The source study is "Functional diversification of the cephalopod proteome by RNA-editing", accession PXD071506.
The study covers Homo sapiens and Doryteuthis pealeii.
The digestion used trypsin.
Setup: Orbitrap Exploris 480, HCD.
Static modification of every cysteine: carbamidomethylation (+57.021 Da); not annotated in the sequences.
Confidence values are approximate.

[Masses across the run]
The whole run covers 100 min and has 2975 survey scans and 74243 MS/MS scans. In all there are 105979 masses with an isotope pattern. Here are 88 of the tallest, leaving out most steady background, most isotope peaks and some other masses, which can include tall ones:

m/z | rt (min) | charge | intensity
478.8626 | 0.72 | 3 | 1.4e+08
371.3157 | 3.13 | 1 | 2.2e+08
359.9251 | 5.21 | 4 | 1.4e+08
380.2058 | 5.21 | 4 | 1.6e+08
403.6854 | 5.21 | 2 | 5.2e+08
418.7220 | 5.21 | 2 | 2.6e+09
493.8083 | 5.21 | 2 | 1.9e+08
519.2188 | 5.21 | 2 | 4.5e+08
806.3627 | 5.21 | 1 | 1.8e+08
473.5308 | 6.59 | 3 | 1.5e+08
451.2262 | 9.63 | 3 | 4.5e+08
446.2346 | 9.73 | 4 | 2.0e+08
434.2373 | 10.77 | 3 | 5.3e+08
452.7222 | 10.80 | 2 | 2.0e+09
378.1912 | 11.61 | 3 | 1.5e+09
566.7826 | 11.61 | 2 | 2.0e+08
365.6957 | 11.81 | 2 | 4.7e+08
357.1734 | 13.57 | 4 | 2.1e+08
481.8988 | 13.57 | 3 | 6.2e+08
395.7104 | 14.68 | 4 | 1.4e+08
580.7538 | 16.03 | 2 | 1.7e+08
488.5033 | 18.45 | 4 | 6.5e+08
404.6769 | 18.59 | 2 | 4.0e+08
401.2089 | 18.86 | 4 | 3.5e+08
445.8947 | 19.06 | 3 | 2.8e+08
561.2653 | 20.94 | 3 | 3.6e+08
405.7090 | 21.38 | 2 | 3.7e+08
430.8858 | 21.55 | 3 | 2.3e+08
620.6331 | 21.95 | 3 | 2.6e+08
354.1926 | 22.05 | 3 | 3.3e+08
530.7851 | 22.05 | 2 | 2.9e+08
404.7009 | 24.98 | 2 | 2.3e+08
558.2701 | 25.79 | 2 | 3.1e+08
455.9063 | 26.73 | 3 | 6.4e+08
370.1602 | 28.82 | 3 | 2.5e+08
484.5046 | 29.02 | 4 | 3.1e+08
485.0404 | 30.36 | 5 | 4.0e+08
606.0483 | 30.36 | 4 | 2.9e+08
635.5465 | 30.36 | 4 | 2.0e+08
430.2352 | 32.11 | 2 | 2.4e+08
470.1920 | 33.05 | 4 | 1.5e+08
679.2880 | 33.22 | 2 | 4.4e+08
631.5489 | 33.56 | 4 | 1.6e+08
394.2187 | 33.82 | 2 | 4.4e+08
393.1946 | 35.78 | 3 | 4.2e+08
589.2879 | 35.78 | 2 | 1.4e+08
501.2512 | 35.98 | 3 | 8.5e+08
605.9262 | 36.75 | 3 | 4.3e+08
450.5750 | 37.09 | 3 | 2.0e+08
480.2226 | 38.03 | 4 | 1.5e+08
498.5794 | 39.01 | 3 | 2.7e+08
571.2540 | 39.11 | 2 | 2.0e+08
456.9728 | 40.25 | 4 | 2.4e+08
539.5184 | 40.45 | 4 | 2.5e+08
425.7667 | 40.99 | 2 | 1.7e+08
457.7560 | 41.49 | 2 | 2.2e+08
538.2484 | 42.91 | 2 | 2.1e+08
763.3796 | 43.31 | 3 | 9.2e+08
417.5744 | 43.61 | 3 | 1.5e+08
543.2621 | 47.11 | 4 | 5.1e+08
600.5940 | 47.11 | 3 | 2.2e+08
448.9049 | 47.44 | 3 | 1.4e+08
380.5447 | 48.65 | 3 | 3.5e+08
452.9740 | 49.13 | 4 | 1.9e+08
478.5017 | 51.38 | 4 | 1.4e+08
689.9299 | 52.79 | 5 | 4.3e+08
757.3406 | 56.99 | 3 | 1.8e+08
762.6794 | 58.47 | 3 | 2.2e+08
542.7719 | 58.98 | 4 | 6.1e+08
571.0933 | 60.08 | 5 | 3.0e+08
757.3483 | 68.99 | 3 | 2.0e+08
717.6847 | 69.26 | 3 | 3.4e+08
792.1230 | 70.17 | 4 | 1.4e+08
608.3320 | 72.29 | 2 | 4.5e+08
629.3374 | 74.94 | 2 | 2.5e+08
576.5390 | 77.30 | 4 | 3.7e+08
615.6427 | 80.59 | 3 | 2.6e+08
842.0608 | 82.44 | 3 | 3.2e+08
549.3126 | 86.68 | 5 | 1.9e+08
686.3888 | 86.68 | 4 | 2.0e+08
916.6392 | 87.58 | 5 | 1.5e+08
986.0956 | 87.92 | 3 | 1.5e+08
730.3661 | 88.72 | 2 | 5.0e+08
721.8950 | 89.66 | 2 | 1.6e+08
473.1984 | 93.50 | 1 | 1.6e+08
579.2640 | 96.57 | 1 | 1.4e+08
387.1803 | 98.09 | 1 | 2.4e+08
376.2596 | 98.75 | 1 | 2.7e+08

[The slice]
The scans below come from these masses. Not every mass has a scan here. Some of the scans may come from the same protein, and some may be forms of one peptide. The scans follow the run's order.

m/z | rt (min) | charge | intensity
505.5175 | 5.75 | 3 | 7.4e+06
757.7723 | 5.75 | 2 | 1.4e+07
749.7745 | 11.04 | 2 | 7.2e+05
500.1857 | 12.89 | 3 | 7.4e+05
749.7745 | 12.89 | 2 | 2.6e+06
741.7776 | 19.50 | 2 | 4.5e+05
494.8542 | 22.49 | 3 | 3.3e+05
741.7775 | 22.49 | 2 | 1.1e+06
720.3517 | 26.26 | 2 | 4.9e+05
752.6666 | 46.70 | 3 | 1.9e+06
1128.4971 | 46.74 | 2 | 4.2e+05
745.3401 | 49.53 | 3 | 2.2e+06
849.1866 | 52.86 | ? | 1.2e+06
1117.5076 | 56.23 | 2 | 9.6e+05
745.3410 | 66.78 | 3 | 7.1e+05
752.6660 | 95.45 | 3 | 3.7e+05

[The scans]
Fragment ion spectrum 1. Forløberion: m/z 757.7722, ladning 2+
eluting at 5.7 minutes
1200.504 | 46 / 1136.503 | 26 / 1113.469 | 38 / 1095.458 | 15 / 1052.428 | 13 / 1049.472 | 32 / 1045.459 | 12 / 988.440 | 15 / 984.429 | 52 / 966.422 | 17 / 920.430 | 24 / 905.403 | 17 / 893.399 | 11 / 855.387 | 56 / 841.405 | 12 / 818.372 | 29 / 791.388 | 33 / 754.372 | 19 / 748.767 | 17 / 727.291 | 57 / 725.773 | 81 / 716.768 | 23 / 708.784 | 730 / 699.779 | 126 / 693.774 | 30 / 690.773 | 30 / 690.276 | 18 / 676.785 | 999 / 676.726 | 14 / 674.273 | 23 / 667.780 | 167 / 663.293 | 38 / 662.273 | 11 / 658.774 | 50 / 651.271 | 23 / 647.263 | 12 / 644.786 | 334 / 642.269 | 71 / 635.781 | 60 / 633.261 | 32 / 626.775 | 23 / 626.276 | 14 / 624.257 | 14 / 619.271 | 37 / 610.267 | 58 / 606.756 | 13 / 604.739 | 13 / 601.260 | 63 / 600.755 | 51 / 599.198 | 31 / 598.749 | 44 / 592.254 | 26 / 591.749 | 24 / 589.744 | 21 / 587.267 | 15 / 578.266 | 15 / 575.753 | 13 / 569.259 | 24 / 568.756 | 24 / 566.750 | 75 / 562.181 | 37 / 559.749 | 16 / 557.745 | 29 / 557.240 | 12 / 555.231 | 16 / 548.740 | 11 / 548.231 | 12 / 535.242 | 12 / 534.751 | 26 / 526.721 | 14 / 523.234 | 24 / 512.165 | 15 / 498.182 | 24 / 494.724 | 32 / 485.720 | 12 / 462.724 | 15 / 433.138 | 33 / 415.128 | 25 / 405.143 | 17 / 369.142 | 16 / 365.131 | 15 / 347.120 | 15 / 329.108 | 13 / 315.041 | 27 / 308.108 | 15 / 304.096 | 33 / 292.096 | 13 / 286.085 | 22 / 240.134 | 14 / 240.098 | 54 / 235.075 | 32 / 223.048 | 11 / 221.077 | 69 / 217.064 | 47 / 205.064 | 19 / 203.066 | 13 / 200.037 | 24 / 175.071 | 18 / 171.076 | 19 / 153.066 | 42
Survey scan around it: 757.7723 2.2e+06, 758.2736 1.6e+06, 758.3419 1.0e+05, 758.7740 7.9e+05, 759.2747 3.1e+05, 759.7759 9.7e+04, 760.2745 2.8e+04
Peak annotations: y2+ +SD = 221.077 | y3+ +S = 308.108 | y4+ +G = 365.131 | y5+ +M[Oxidation] = 512.165 | y6+ +S = 599.198 | y7+ +K = 727.291 | y8+ +K = 855.387 | y9+ +E = 984.429 | y10+ +E = 1113.469 | y10++ = 557.240 | y11+ +S = 1200.504 | y11++ = 600.755 | y12++ +M[Oxidation] = 674.273 | b2+ +S[Phospho]M[Oxidation] = 315.041 | y2-H2O+ = 203.066 | y4-H2O+ = 347.120 | y7-CH4SO+ = 663.293 | y8-CH4SO+ = 791.388 | y9-CH4SO+ = 920.430 | y9-H2O+ = 966.422 | y10-CH4SO+ = 1049.472 | y10-H2O+ = 1095.458 | y10-H2O++ = 548.231 | y11-CH4SO+ = 1136.503 | y11-CH4SO++ = 568.756 | y11-H2O++ = 591.749 | b2-H3PO4+ = 217.064 | b3-H3PO4+ = 304.096 | b4-H3PO4+ = 433.138 | b5-H3PO4+ = 562.181 | b6-H3PO4+ = 690.276 | b7-H3PO4+ = 818.372 | b8-H3PO4+ = 905.403 | b9-H3PO4++ = 526.721 | b10-H3PO4++ = 555.231 | b11-H3PO4++ = 598.749 | b12-H3PO4++ = 642.269 | parent-H3PO4++ = 708.784 | parent-CH4SO++ = 725.773 | parent-H2O++ = 748.767 | SM[Oxidation]G internal = 292.096 | y11-CH4SO++ isotope = 569.259 | y11-H2O++ isotope = 592.254 | y11++ isotope = 601.260
Leading candidate: S[Phospho]M[Oxidation]SEEKKSM[Oxidation]GSSD, probability 0.99
Source protein: 60 kDa neurofilament protein (Q01240, Doryteuthis pealeii)

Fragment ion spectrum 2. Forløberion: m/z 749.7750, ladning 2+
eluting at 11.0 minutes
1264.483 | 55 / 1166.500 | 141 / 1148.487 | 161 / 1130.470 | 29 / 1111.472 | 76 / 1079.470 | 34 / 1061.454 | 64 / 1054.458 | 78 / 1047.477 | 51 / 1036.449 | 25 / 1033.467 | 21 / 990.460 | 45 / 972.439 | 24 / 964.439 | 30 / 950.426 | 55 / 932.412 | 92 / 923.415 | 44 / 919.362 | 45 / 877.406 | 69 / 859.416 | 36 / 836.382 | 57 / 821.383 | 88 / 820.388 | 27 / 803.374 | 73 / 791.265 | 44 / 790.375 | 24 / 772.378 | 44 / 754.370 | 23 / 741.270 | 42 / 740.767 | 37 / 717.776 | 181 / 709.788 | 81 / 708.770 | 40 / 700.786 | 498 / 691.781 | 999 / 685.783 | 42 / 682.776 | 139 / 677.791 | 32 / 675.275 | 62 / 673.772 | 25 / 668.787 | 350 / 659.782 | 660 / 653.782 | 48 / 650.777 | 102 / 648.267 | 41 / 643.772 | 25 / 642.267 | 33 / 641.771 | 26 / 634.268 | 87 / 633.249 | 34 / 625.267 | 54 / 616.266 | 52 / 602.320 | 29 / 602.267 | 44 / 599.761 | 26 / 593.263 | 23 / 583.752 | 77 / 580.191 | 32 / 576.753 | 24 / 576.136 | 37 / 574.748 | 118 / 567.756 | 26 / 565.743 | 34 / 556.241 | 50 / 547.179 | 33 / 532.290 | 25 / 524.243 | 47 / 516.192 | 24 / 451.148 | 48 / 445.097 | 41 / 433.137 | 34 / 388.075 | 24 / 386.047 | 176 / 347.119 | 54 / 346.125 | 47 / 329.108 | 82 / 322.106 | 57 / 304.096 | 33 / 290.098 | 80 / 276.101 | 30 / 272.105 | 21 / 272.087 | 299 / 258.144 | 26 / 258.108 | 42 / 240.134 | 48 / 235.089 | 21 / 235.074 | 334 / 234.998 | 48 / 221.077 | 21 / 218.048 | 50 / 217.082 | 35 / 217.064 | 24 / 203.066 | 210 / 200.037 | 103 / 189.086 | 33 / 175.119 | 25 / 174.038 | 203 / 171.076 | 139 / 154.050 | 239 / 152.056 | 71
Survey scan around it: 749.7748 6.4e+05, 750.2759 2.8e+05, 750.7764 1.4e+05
Peak annotations: y3+ +SS[Phospho]D = 388.075 | y4+ +G = 445.097 | y5+ +M = 576.136 | y7+ +KS = 791.265 | y8+ +K = 919.362 | y11+ +SEE = 1264.483 | b2+ +SM[Oxidation] = 235.074 | b3+ +S = 322.106 | b4+ +E = 451.148 | b5+ +E = 580.191 | b7+ +KK = 836.382 | b8+ +S = 923.415 | b9+ +M = 1054.458 | b10+ +G = 1111.472 | b10++ = 556.241 | b11++ +S = 599.761 | y2-H3PO4+ = 203.066 | y3-H3PO4+ = 290.098 | y4-H3PO4+ = 347.119 | y8-H3PO4+ = 821.383 | y9-H3PO4+ = 950.426 | y9-NH3++ = 516.192 | y10-H3PO4+ = 1079.470 | y11-H3PO4+ = 1166.500 | y11-H3PO4++ = 583.752 | b2-CH4SO+ = 171.076 | b2-H2O+ = 217.064 | b3-CH4SO+ = 258.108 | b3-H2O+ = 304.096 | b4-H2O+ = 433.137 | b8-CH4SO+ = 859.416 | b9-CH4SO+ = 990.460 | b9-H2O+ = 1036.449 | b10-CH4SO+ = 1047.477 | b12-H3PO4++ = 634.268 | parent-H3PO4++ = 700.786 | parent-CH4SO++ = 717.776 | parent-H2O++ = 740.767 | parent-NH3++ = 741.270 | SMG internal = 276.101 | SEE internal = 346.125
Leading candidate: SM[Oxidation]SEEKKSMGSS[Phospho]D, probability 0.65; else SM[Oxidation]SEEKKSMGS[Phospho]SD, probability 0.35
Source protein: 60 kDa neurofilament protein (Q01240, Doryteuthis pealeii)

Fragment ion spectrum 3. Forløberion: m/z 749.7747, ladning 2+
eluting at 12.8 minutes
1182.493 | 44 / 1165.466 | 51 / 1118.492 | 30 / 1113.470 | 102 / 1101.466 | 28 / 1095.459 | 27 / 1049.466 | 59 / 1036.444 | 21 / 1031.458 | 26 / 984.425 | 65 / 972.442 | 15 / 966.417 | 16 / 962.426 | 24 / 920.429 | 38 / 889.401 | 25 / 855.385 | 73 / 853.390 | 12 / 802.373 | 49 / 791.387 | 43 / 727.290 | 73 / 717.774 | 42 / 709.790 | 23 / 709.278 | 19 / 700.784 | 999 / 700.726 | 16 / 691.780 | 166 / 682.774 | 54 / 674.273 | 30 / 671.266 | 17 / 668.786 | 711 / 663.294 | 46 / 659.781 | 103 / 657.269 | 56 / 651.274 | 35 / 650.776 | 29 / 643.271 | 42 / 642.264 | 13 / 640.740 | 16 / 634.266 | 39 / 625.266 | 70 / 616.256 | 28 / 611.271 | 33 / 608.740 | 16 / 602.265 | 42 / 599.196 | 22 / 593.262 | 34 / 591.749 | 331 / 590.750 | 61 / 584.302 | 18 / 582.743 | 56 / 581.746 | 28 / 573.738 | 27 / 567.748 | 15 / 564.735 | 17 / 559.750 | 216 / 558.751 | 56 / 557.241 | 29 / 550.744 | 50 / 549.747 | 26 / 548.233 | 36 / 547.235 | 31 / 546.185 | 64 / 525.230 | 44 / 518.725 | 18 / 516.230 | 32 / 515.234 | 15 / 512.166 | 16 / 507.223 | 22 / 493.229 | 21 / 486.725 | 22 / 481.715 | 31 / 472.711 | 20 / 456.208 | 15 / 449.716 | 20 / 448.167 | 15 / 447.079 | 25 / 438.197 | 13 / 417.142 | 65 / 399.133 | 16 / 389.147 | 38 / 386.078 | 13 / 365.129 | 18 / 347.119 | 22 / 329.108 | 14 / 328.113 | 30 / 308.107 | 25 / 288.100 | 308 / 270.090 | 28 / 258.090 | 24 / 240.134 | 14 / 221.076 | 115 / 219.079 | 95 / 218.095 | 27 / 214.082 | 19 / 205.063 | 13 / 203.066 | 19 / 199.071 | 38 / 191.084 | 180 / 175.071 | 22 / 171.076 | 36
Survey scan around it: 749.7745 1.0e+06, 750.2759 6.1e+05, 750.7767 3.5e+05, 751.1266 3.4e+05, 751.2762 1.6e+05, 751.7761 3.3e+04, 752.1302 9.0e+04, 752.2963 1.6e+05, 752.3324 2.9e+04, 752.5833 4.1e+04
Against scan 1, the neutral mass is about 15.99 Da lighter. The peaks in common include scan 1's y4+, y5+, y6+, y7+, y8+, y9+, y10+ and y10++.
Peak annotations: y2+ +SD = 221.076 | y3+ +S = 308.107 | y4+ +G = 365.129 | y5+ +M[Oxidation] = 512.166 | y6+ +S = 599.196 | y7+ +K = 727.290 | y8+ +K = 855.385 | y9+ +E = 984.425 | y10+ +E = 1113.470 | y10++ = 557.241 | y11++ +S[Phospho] = 640.740 | b2+ +SM = 219.079 | b3+ +S[Phospho] = 386.078 | y2-H2O+ = 203.066 | y4-H2O+ = 347.119 | y5-CH4SO+ = 448.167 | y7-CH4SO+ = 663.294 | y7-H2O+ = 709.278 | y8-CH4SO+ = 791.387 | y9-CH4SO+ = 920.429 | y9-H2O+ = 966.417 | y10-CH4SO+ = 1049.466 | y10-H2O+ = 1095.459 | y10-H2O++ = 548.233 | y11-H3PO4+ = 1182.493 | y11-H3PO4++ = 591.749 | y11-CH4SO++ = 608.740 | y12-H3PO4++ = 657.269 | b3-H3PO4+ = 288.100 | b4-H3PO4+ = 417.142 | b5-H3PO4+ = 546.185 | b6-H3PO4+ = 674.273 | b7-H3PO4+ = 802.373 | b8-H3PO4+ = 889.401 | b9-H3PO4+ = 1036.444 | b9-H3PO4++ = 518.725 | b10-H3PO4++ = 547.235 | b11-H3PO4++ = 590.750 | b12-H3PO4++ = 634.266 | a2+ = 191.084 | parent-H3PO4++ = 700.784 | parent-CH4SO++ = 717.774 | SS internal = 175.071 | M[Oxidation]G internal = 205.063
Leading candidate: SMS[Phospho]EEKKSM[Oxidation]GSSD, probability 0.99
Source protein: 60 kDa neurofilament protein (Q01240, Doryteuthis pealeii)

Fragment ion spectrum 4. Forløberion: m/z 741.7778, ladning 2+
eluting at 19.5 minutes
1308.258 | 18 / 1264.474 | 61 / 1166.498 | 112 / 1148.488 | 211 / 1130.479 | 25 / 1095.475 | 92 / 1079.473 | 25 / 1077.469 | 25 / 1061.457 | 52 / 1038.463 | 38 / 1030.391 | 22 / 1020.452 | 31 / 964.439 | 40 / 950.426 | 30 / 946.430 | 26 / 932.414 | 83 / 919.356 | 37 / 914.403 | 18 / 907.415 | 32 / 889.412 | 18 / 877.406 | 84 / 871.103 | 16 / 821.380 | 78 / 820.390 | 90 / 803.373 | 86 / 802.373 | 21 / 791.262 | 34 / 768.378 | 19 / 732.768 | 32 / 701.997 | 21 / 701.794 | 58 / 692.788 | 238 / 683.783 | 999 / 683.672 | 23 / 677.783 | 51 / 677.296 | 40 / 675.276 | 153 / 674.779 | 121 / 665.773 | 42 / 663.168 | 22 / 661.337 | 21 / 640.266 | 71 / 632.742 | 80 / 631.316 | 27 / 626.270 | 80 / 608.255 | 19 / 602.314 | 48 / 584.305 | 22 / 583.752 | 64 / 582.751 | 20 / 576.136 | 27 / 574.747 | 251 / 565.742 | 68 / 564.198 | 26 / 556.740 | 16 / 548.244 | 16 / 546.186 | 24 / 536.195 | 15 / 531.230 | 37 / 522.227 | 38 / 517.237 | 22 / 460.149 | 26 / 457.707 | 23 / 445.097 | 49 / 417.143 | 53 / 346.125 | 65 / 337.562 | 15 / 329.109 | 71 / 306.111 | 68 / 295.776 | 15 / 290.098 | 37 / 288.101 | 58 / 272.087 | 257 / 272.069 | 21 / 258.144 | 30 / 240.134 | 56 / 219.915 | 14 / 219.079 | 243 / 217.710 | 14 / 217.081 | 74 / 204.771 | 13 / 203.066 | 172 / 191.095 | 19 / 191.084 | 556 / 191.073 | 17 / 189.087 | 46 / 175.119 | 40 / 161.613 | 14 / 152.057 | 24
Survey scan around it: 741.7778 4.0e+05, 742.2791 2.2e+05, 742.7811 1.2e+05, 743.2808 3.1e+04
Peak annotations: y4+ = 445.097 | y5+ +M = 576.136 | y6+ +S = 663.168 | y7+ +K = 791.262 | y8+ +K = 919.356 | y11+ +SEE = 1264.474 | y11++ = 632.742 | b2+ +SM = 219.079 | b3+ +S = 306.111 | b5+ +EE = 564.198 | b7+ +KK = 820.390 | b8+ +S = 907.415 | b9+ +M = 1038.463 | b10+ +G = 1095.475 | b10++ = 548.244 | y2-H2O+ = 203.066 | y3-H3PO4+ = 290.098 | y8-H3PO4+ = 821.380 | y9-H3PO4+ = 950.426 | y9-H2O+ = 1030.391 | y10-H3PO4+ = 1079.473 | y11-H3PO4+ = 1166.498 | y11-H3PO4++ = 583.752 | b3-H2O+ = 288.101 | b4-H2O+ = 417.143 | b5-H2O+ = 546.186 | b7-H2O+ = 802.373 | b8-H2O+ = 889.412 | b9-H2O+ = 1020.452 | b10-H2O+ = 1077.469 | b11-H3PO4++ = 582.751 | b12-H3PO4++ = 626.270 | a2+ = 191.084 | parent-H3PO4++ = 692.788 | parent-H2O++ = 732.768 | SE-CO internal = 189.087 | SE internal = 217.081 | EK-H2O internal = 240.134 | EK internal = 258.144 | SEE internal = 346.125
Leading candidate: SMSEEKKSMGS[Phospho]SD, probability 0.65; else SMSEEKKSMGSS[Phospho]D, probability 0.35
Source protein: 60 kDa neurofilament protein (Q01240, Doryteuthis pealeii)

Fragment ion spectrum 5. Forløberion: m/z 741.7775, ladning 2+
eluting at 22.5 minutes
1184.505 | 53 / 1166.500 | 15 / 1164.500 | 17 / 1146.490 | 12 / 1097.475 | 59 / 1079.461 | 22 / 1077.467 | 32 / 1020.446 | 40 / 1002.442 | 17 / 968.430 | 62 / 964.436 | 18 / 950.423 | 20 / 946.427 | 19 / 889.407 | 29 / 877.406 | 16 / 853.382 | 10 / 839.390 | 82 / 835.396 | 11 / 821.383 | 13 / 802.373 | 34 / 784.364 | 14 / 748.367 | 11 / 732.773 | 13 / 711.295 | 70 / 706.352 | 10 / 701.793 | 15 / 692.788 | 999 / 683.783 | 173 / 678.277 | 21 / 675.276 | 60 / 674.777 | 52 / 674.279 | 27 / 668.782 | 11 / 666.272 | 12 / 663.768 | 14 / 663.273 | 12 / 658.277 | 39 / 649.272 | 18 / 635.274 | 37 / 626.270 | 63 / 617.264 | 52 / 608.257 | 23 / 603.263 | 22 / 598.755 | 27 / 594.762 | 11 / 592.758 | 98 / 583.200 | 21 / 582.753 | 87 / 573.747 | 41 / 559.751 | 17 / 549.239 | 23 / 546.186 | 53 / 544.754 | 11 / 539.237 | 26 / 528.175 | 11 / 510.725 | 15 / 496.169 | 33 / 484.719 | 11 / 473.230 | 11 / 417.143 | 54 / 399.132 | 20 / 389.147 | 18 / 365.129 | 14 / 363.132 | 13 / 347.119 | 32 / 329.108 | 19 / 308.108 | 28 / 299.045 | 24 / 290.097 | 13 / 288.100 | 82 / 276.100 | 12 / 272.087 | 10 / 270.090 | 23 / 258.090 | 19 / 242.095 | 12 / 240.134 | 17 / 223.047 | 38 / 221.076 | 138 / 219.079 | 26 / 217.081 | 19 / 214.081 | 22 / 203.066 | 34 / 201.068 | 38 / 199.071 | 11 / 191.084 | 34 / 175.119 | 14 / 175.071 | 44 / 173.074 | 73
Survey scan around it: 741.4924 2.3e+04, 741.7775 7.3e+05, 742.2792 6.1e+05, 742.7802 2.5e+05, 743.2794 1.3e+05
Against scan 3, this peptide measures about 15.99 Da lighter. Shared peaks include that scan's y2+, y3+ and y4+. Moved by the same mass: scan 3's y5+ to 496.169, y6+ to 583.200, y7+ to 711.295, y8+ to 839.390, y9+ to 968.430.
Peak annotations: y2+ +SD = 221.076 | y3+ +S = 308.108 | y4+ +G = 365.129 | y5+ +M = 496.169 | y6+ +S = 583.200 | y7+ +K = 711.295 | y8+ +K = 839.390 | y9+ +E = 968.430 | y9++ = 484.719 | y10+ +E = 1097.475 | y10++ = 549.239 | y11+ +S = 1184.505 | y11++ = 592.758 | y12++ +M = 658.277 | b2+ +S[Phospho]M = 299.045 | y2-H2O+ = 203.066 | y3-H2O+ = 290.097 | y4-H2O+ = 347.119 | y8-H2O+ = 821.383 | y9-H2O+ = 950.423 | y10-H2O+ = 1079.461 | y11-H2O+ = 1166.500 | y12-H2O++ = 649.272 | b2-H3PO4+ = 201.068 | b3-H3PO4+ = 288.100 | b4-H3PO4+ = 417.143 | b5-H3PO4+ = 546.186 | b6-H3PO4+ = 674.279 | b7-H3PO4+ = 802.373 | b8-H3PO4+ = 889.407 | b9-H3PO4+ = 1020.446 | b9-H3PO4++ = 510.725 | b10-H3PO4+ = 1077.467 | b10-H3PO4++ = 539.237 | b11-H3PO4+ = 1164.500 | b11-H3PO4++ = 582.753 | b12-H3PO4++ = 626.270 | parent-H3PO4++ = 692.788 | parent-H2O++ = 732.773 | SS internal = 175.071 | MS-CO internal = 191.084 | SE-H2O internal = 199.071 | SE internal = 217.081 | MS internal = 219.079 | SMG-H2O internal = 258.090 | SMG internal = 276.100 | SMGS internal = 363.132
Leading candidate: S[Phospho]MSEEKKSMGSSD, probability 0.98
Source protein: 60 kDa neurofilament protein (Q01240, Doryteuthis pealeii)

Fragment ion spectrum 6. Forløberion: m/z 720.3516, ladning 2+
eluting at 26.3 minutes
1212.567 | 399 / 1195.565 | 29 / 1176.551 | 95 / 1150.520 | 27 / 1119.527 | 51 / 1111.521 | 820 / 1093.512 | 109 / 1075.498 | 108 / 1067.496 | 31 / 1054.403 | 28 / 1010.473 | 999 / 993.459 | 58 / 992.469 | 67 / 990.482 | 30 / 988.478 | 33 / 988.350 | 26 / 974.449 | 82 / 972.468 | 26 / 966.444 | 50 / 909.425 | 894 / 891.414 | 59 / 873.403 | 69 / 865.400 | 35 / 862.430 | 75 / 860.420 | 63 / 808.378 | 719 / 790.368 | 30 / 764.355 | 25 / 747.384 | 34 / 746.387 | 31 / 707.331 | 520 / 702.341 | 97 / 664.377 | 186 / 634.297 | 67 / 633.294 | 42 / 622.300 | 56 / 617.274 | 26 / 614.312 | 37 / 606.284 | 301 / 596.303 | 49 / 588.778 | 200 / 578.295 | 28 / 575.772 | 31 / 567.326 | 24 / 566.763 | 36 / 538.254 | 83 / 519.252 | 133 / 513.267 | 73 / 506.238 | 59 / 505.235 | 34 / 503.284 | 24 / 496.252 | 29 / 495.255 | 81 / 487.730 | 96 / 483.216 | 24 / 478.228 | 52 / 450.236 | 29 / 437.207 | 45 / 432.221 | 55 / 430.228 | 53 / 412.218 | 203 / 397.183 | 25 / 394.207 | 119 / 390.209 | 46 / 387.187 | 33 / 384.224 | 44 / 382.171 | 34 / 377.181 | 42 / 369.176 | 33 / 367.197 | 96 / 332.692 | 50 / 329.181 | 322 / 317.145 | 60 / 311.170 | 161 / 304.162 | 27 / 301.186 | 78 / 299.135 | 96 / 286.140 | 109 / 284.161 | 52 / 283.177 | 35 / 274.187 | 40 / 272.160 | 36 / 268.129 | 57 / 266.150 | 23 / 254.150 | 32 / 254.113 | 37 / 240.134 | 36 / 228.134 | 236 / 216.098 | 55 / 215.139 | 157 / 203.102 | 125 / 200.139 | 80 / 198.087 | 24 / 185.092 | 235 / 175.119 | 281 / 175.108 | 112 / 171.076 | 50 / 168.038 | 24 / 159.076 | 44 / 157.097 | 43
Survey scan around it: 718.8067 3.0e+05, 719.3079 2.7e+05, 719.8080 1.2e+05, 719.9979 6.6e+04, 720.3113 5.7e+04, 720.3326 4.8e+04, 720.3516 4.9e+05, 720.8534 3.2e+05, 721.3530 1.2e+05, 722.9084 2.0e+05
Peak annotations: y1+ +R = 175.119 | y2+ +E = 304.162 | y3+ +Q = 432.221 | y4+ +S = 519.252 | y5+ +S = 606.284 | y6+ +T = 707.331 | y7+ +T = 808.378 | y8+ +T = 909.425 | y9+ +T = 1010.473 | y10+ +T = 1111.521 | y11+ +T = 1212.567 | b3+ +GGI = 228.134 | b4+ +T = 329.181 | b5+ +T = 430.228 | y7-H2O+ = 790.368 | y8-H2O+ = 891.414 | y9-H2O+ = 992.469 | y10-H2O+ = 1093.512 | b4-H2O+ = 311.170 | b5-H2O+ = 412.218 | b6-H2O+ = 513.267 | b7-H2O+ = 614.312 | a3+ = 200.139 | a4+ = 301.186 | TT-CO internal = 175.108 | TT-H2O internal = 185.092 | SQ-H2O internal = 198.087 | TT internal = 203.102 | IT internal = 215.139 | SQ internal = 216.098 | GIT-H2O internal = 254.150 | GIT internal = 272.160
Leading candidate: GGITTTTTTSSQER, probability 0.99
Source protein: 60 kDa neurofilament protein (Q01240, Doryteuthis pealeii)

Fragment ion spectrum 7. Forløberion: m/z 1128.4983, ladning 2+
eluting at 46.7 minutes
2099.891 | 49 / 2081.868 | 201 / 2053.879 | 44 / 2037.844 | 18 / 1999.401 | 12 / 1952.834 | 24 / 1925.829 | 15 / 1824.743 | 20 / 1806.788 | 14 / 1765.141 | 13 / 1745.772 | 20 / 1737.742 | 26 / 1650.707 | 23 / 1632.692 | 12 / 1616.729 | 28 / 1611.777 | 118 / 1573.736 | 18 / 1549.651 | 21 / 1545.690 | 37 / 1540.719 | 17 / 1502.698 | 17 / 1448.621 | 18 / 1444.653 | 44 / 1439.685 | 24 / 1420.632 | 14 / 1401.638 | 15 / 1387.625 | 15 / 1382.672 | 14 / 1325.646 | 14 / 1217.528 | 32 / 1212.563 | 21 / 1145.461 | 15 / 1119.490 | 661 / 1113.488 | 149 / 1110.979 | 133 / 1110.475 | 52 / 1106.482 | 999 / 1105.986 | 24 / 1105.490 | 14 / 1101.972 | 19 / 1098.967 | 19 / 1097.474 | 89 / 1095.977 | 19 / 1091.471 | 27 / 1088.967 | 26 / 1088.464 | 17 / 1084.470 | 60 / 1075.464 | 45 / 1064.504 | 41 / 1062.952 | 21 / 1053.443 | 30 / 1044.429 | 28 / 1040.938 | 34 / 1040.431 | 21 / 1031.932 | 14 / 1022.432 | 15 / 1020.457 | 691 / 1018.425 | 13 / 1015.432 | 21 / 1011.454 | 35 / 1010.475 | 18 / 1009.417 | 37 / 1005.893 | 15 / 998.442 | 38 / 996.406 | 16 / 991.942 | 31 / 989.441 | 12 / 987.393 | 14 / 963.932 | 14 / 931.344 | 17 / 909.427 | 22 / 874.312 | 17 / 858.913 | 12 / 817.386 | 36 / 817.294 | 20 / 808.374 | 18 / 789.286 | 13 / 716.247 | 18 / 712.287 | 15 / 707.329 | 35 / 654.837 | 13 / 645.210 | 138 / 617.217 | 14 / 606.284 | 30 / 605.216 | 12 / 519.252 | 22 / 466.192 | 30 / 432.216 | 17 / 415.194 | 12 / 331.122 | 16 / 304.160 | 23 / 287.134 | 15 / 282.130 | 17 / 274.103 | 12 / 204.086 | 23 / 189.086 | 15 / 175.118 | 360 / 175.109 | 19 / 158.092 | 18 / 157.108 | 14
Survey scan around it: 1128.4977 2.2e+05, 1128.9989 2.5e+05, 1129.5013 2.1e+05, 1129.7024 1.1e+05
Compared with scan 6, the neutral mass is about 816.29 Da heavier. Shared peaks include scan 6's y3+, y4+, y5+, y6+, y7+, y8+, y9+ and y11+. Moved by the same mass: scan 6's b3+ to 1044.429 (b11+ here), b4+ to 1145.461 (b12+ here).
Peak annotations: y1+ +R = 175.118 | y2+ +E = 304.160 | y3+ +Q = 432.216 | y4+ +S = 519.252 | y5+ +S = 606.284 | y6+ +T = 707.329 | y7+ +T = 808.374 | y8+ +T = 909.427 | y9+ +T = 1010.475 | y11+ +TT = 1212.563 | y12+ +I = 1325.646 | y13+ +G = 1382.672 | y14+ +G = 1439.685 | y15+ +T = 1540.719 | y16+ +A = 1611.777 | y19++ +GYE[Cation:Na] = 991.942 | y20++ +G = 1020.457 | b3+ +SEG = 274.103 | b4+ +G = 331.122 | b6+ +YE[Cation:Na] = 645.210 | b7+ +A = 716.247 | b8+ +T = 817.294 | b9+ +G = 874.312 | b10+ +G = 931.344 | b11+ +I = 1044.429 | b12+ +T = 1145.461 | b15+ +TTT = 1448.621 | b16+ +T = 1549.651 | b17+ +T = 1650.707 | b18+ +S = 1737.742 | b19+ +S = 1824.743 | b20+ +Q = 1952.834 | b21+ +E = 2081.868 | y1-H2O+ = 157.108 | y1-NH3+ = 158.092 | y2-NH3+ = 287.134 | y3-NH3+ = 415.194 | y17-NH3+ = 1745.772 | y20-H2O++ = 1011.454 | b17-H2O+ = 1632.692 | b19-H2O+ = 1806.788 | a2+ = 189.086 | a6+ = 617.217 | a21+ = 2053.879 | parent-H2O++ = 1119.490
Leading candidate: SEGGYEATGGITTTTTTSSQER, carrying a sodium ion in place of a proton (+21.982 Da) at an undetermined site, probability 0.90
Source protein: 60 kDa neurofilament protein (Q01240, Doryteuthis pealeii)

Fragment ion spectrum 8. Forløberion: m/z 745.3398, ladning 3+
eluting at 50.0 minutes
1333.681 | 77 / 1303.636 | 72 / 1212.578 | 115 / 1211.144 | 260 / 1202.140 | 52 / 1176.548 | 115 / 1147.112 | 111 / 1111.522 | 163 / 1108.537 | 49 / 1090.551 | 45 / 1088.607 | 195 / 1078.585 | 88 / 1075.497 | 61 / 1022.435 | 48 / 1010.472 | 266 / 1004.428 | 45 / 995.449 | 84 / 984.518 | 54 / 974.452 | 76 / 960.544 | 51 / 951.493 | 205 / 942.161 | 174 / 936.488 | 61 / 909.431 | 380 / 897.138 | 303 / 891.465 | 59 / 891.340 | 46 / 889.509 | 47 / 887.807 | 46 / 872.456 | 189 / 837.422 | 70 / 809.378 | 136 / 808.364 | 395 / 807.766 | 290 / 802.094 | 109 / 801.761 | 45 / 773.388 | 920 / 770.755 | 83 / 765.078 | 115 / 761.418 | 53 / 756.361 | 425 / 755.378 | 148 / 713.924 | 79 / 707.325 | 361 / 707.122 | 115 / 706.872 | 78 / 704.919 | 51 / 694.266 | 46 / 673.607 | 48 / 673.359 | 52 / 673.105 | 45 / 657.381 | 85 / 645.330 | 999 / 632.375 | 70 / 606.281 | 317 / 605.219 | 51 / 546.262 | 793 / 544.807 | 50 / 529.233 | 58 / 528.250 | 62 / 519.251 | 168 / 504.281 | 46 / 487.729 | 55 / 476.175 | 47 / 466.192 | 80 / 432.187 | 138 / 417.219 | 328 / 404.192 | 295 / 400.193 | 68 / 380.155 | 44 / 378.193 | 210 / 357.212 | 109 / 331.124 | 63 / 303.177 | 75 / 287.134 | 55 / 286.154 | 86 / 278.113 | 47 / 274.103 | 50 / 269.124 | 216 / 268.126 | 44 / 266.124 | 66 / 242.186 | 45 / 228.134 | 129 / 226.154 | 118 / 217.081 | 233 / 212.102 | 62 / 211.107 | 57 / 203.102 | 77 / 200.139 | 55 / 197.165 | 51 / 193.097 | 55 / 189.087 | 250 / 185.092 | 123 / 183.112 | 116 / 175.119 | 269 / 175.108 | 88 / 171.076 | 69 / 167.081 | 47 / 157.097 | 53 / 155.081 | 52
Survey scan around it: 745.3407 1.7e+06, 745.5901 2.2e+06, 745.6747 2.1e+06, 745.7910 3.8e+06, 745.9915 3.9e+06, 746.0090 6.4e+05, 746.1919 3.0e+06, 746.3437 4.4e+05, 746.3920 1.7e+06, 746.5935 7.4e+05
Against scan 7, the neutral mass is about 21.98 Da lighter. Shared peaks include that scan's b4+, y1+, y4+, y5+, y6+, y8+, y9+ and y11+. Moved by the same mass: scan 7's b7+ to 694.266, b11+ to 1022.435.
Peak annotations: y1+ +R = 175.119 | y4+ +SQE = 519.251 | y5+ +S = 606.281 | y6+ +T = 707.325 | y8+ +TT = 909.431 | y9+ +T = 1010.472 | y10+ +T = 1111.522 | y11+ +T = 1212.578 | b2+ +SE = 217.081 | b3+ +G = 274.103 | b4+ +G = 331.124 | b7+ +YEA = 694.266 | b11+ = 1022.435 | y2-H2O+ = 286.154 | y2-NH3+ = 287.134 | b5-H2O+ = 476.175 | b6-H2O+ = 605.219 | b10-H2O+ = 891.340 | b11-H2O+ = 1004.428 | a2+ = 189.087 | GGI internal = 228.134 | GGY internal = 278.113
Leading candidate: SEGGYEATGGITTTTTTSSQER, probability 0.99
Source protein: 60 kDa neurofilament protein (Q01240, Doryteuthis pealeii)

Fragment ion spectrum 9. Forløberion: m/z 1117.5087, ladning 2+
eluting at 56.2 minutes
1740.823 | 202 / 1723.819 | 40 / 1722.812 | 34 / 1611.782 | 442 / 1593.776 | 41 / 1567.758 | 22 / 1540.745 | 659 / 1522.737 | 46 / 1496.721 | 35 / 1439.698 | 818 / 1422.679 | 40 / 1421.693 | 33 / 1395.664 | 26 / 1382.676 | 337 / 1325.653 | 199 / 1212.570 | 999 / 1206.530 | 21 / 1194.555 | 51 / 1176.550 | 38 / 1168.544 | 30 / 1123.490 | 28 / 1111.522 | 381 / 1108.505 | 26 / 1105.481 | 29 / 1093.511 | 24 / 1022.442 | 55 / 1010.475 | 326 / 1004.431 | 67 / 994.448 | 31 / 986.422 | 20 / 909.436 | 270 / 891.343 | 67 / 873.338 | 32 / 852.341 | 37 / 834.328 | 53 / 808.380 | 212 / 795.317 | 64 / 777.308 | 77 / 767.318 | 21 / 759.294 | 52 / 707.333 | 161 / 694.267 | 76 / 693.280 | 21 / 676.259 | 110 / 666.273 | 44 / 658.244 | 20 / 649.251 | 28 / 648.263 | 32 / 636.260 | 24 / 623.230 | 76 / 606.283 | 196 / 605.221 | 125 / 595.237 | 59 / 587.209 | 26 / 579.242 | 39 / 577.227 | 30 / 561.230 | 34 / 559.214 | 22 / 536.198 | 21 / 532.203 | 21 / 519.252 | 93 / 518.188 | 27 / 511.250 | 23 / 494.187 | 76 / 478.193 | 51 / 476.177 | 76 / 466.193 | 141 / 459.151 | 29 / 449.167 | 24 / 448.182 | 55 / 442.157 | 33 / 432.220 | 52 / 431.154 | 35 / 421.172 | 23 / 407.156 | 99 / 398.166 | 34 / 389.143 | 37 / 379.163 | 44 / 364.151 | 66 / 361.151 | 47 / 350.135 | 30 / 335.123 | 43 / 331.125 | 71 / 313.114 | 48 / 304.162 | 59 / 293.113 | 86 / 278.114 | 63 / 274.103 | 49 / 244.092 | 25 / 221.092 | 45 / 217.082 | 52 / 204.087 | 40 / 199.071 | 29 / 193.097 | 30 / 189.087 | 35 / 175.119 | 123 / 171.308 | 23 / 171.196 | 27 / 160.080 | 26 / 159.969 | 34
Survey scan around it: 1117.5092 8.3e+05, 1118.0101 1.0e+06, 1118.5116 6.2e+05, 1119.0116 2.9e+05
The same neutral mass as scan 8, in a different charge state, but 6 min later. Shared peaks include that scan's y1+, y4+, y5+, y6+, y8+, y9+, y10+ and y11+.
Peak annotations: y1+ +R = 175.119 | y2+ +E = 304.162 | y3+ +Q = 432.220 | y4+ +S = 519.252 | y5+ +S = 606.283 | y6+ +T = 707.333 | y7+ +T = 808.380 | y8+ +T = 909.436 | y9+ +T = 1010.475 | y10+ +T = 1111.522 | y11+ +T = 1212.570 | y12+ +I = 1325.653 | y13+ +G = 1382.676 | y14+ +G = 1439.698 | y15+ +T = 1540.745 | y16+ +A = 1611.782 | y17+ +E = 1740.823 | b2+ +SE = 217.082 | b3+ +G = 274.103 | b4+ +G = 331.125 | b5+ +Y = 494.187 | b6+ +E = 623.230 | b7+ +A = 694.267 | b8+ +T = 795.317 | b9+ +G = 852.341 | b11+ +GI = 1022.442 | b12+ +T = 1123.490 | y10-H2O+ = 1093.511 | y11-H2O+ = 1194.555 | y14-H2O+ = 1421.693 | y14-NH3+ = 1422.679 | y15-H2O+ = 1522.737 | y16-H2O+ = 1593.776 | y17-H2O+ = 1722.812 | b2-H2O+ = 199.071 | b4-H2O+ = 313.114 | b5-H2O+ = 476.177 | b6-H2O+ = 605.221 | b7-H2O+ = 676.259 | b8-H2O+ = 777.308 | b9-H2O+ = 834.328 | b10-H2O+ = 891.343 | b11-H2O+ = 1004.431 | b12-H2O+ = 1105.481 | b13-H2O+ = 1206.530 | a2+ = 189.087 | a5+ = 466.193 | a6+ = 595.237 | a7+ = 666.273 | a8+ = 767.318 | a11+ = 994.448 | parent-H2O++ = 1108.505 | GY-CO internal = 193.097 | GY internal = 221.092 | EGG internal = 244.092 | GGY internal = 278.114 | YE internal = 293.113 | GYE internal = 350.135 | YEA internal = 364.151 | EGGY internal = 407.156 | GYEA internal = 421.172 | y17-H2O+ isotope = 1723.819
Leading candidate: SEGGYEATGGITTTTTTSSQER, probability 0.99
Source protein: 60 kDa neurofilament protein (Q01240, Doryteuthis pealeii)

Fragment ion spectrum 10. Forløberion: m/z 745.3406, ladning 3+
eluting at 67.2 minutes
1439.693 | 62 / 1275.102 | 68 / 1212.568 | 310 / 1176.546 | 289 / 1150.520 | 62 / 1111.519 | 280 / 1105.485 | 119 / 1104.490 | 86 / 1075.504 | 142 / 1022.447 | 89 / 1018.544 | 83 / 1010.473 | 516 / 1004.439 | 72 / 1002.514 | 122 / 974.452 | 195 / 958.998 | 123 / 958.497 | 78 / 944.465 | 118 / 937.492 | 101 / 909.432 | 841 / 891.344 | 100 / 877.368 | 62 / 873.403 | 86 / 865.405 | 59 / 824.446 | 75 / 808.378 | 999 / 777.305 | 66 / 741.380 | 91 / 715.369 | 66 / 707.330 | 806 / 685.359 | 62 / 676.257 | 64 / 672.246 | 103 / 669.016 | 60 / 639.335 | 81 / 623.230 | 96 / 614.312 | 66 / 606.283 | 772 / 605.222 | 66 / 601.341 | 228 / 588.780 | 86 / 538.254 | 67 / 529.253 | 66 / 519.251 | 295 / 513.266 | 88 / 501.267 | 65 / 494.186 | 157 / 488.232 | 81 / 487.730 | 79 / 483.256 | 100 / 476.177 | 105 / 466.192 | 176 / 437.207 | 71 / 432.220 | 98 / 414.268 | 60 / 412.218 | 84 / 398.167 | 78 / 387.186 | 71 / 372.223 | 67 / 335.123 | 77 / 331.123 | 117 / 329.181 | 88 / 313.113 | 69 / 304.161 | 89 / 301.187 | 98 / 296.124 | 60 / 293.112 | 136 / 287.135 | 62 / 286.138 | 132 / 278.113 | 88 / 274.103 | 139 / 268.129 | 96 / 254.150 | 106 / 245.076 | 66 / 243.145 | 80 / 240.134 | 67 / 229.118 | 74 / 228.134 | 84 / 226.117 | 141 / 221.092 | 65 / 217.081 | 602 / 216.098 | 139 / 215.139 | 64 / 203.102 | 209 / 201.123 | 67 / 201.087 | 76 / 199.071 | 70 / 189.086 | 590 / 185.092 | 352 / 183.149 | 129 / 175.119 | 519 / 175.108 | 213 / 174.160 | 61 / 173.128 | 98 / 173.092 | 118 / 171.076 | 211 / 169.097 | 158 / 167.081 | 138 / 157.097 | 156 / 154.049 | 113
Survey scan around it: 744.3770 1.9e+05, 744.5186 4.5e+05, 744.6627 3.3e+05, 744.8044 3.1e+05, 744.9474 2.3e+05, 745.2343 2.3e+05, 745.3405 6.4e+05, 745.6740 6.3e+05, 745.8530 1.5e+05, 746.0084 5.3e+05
The same precursor as scan 8, but 17 min later. Recurring here: that scan's y1+, y4+, y5+, y6+, y8+, y9+, y10+ and y11+.
Peak annotations: y1+ +R = 175.119 | y2+ +E = 304.161 | y3+ +Q = 432.220 | y4+ +S = 519.251 | y5+ +S = 606.283 | y6+ +T = 707.330 | y7+ +T = 808.378 | y8+ +T = 909.432 | y9+ +T = 1010.473 | y10+ +T = 1111.519 | y11+ +T = 1212.568 | y14+ +GGI = 1439.693 | b2+ +SE = 217.081 | b3+ +G = 274.103 | b4+ +G = 331.123 | b5+ +Y = 494.186 | b6+ +E = 623.230 | b11+ = 1022.447 | y2-NH3+ = 287.135 | b2-H2O+ = 199.071 | b4-H2O+ = 313.113 | b5-H2O+ = 476.177 | b6-H2O+ = 605.222 | b7-H2O+ = 676.257 | b8-H2O+ = 777.305 | b10-H2O+ = 891.344 | b11-H2O+ = 1004.439 | b12-H2O+ = 1105.485 | a2+ = 189.086 | a5+ = 466.192 | AT internal = 173.092 | TT-CO internal = 175.108 | TT-H2O internal = 185.092 | EA internal = 201.087 | TT internal = 203.102 | IT internal = 215.139 | SQ internal = 216.098 | GY internal = 221.092 | GGI internal = 228.134 | GGY internal = 278.113 | YE internal = 293.112 | TGGI internal = 329.181
Leading candidate: SEGGYEATGGITTTTTTSSQER, probability 0.99
Source protein: 60 kDa neurofilament protein (Q01240, Doryteuthis pealeii)

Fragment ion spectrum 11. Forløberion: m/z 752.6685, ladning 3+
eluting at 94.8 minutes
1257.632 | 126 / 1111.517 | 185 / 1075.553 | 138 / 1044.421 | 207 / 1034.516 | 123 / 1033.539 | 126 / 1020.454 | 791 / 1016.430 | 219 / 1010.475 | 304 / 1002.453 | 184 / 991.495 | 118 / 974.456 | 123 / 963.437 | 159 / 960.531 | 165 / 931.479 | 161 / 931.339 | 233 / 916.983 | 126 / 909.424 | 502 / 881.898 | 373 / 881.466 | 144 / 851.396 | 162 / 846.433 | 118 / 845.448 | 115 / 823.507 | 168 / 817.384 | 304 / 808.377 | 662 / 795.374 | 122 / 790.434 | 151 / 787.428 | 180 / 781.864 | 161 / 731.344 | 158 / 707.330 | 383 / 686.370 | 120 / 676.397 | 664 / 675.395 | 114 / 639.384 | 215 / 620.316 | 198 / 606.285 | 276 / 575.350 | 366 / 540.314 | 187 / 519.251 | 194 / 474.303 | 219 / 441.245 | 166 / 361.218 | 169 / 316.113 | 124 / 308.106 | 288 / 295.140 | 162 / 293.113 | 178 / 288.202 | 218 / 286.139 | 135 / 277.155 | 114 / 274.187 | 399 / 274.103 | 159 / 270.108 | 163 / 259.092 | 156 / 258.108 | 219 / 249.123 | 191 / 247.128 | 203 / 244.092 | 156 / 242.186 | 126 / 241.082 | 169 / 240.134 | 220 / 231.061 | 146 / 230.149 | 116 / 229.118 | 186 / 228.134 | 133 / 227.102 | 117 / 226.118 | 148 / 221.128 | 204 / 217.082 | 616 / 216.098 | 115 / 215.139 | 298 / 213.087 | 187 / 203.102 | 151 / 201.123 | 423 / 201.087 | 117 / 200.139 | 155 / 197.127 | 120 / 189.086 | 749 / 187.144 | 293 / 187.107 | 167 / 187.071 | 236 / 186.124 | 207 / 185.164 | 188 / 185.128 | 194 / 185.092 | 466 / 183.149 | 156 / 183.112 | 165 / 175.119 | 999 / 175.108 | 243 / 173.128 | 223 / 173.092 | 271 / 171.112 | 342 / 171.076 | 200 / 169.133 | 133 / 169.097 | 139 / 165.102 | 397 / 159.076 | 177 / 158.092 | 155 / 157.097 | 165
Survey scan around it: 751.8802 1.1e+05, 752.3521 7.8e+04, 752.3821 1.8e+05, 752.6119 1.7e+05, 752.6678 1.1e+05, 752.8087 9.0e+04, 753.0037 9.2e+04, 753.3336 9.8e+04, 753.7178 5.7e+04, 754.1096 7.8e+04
Peak annotations: -
Leading candidate: unknown

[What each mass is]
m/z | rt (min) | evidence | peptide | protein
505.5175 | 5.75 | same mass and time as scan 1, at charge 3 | S[Phospho]M[Oxidation]SEEKKSM[Oxidation]GSSD | 60 kDa neurofilament protein (Q01240)
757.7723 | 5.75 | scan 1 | S[Phospho]M[Oxidation]SEEKKSM[Oxidation]GSSD | 60 kDa neurofilament protein (Q01240)
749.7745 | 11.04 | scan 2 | SM[Oxidation]SEEKKSMGSS[Phospho]D (site uncertain) | 60 kDa neurofilament protein (Q01240)
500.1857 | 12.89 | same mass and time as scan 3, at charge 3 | SMS[Phospho]EEKKSM[Oxidation]GSSD | 60 kDa neurofilament protein (Q01240)
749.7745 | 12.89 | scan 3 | SMS[Phospho]EEKKSM[Oxidation]GSSD | 60 kDa neurofilament protein (Q01240)
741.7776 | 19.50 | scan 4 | SMSEEKKSMGS[Phospho]SD (site uncertain) | 60 kDa neurofilament protein (Q01240)
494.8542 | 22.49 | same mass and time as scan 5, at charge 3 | S[Phospho]MSEEKKSMGSSD | 60 kDa neurofilament protein (Q01240)
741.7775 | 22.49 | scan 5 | S[Phospho]MSEEKKSMGSSD | 60 kDa neurofilament protein (Q01240)
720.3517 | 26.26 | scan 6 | GGITTTTTTSSQER | 60 kDa neurofilament protein (Q01240)
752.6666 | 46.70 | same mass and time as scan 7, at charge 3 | SEGGYEATGGITTTTTTSSQER with a sodium ion in place of a proton (+21.982 Da) (unlocalised) | 60 kDa neurofilament protein (Q01240)
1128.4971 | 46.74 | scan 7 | SEGGYEATGGITTTTTTSSQER plus a sodium ion in place of a proton (+21.982 Da), site not determined | 60 kDa neurofilament protein (Q01240)
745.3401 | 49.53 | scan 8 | SEGGYEATGGITTTTTTSSQER | 60 kDa neurofilament protein (Q01240)
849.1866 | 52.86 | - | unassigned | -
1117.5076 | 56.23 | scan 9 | SEGGYEATGGITTTTTTSSQER | 60 kDa neurofilament protein (Q01240)
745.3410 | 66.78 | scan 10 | SEGGYEATGGITTTTTTSSQER | 60 kDa neurofilament protein (Q01240)
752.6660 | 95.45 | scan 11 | unassigned | -

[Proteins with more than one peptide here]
- Scans 1, 2, 3, 4, 5, 6, 7, 8, 9 and 10: 3 peptides of 60 kDa neurofilament protein (Q01240, Doryteuthis pealeii). These scans cover residues 476-497 and 499-511 of its 511 residues.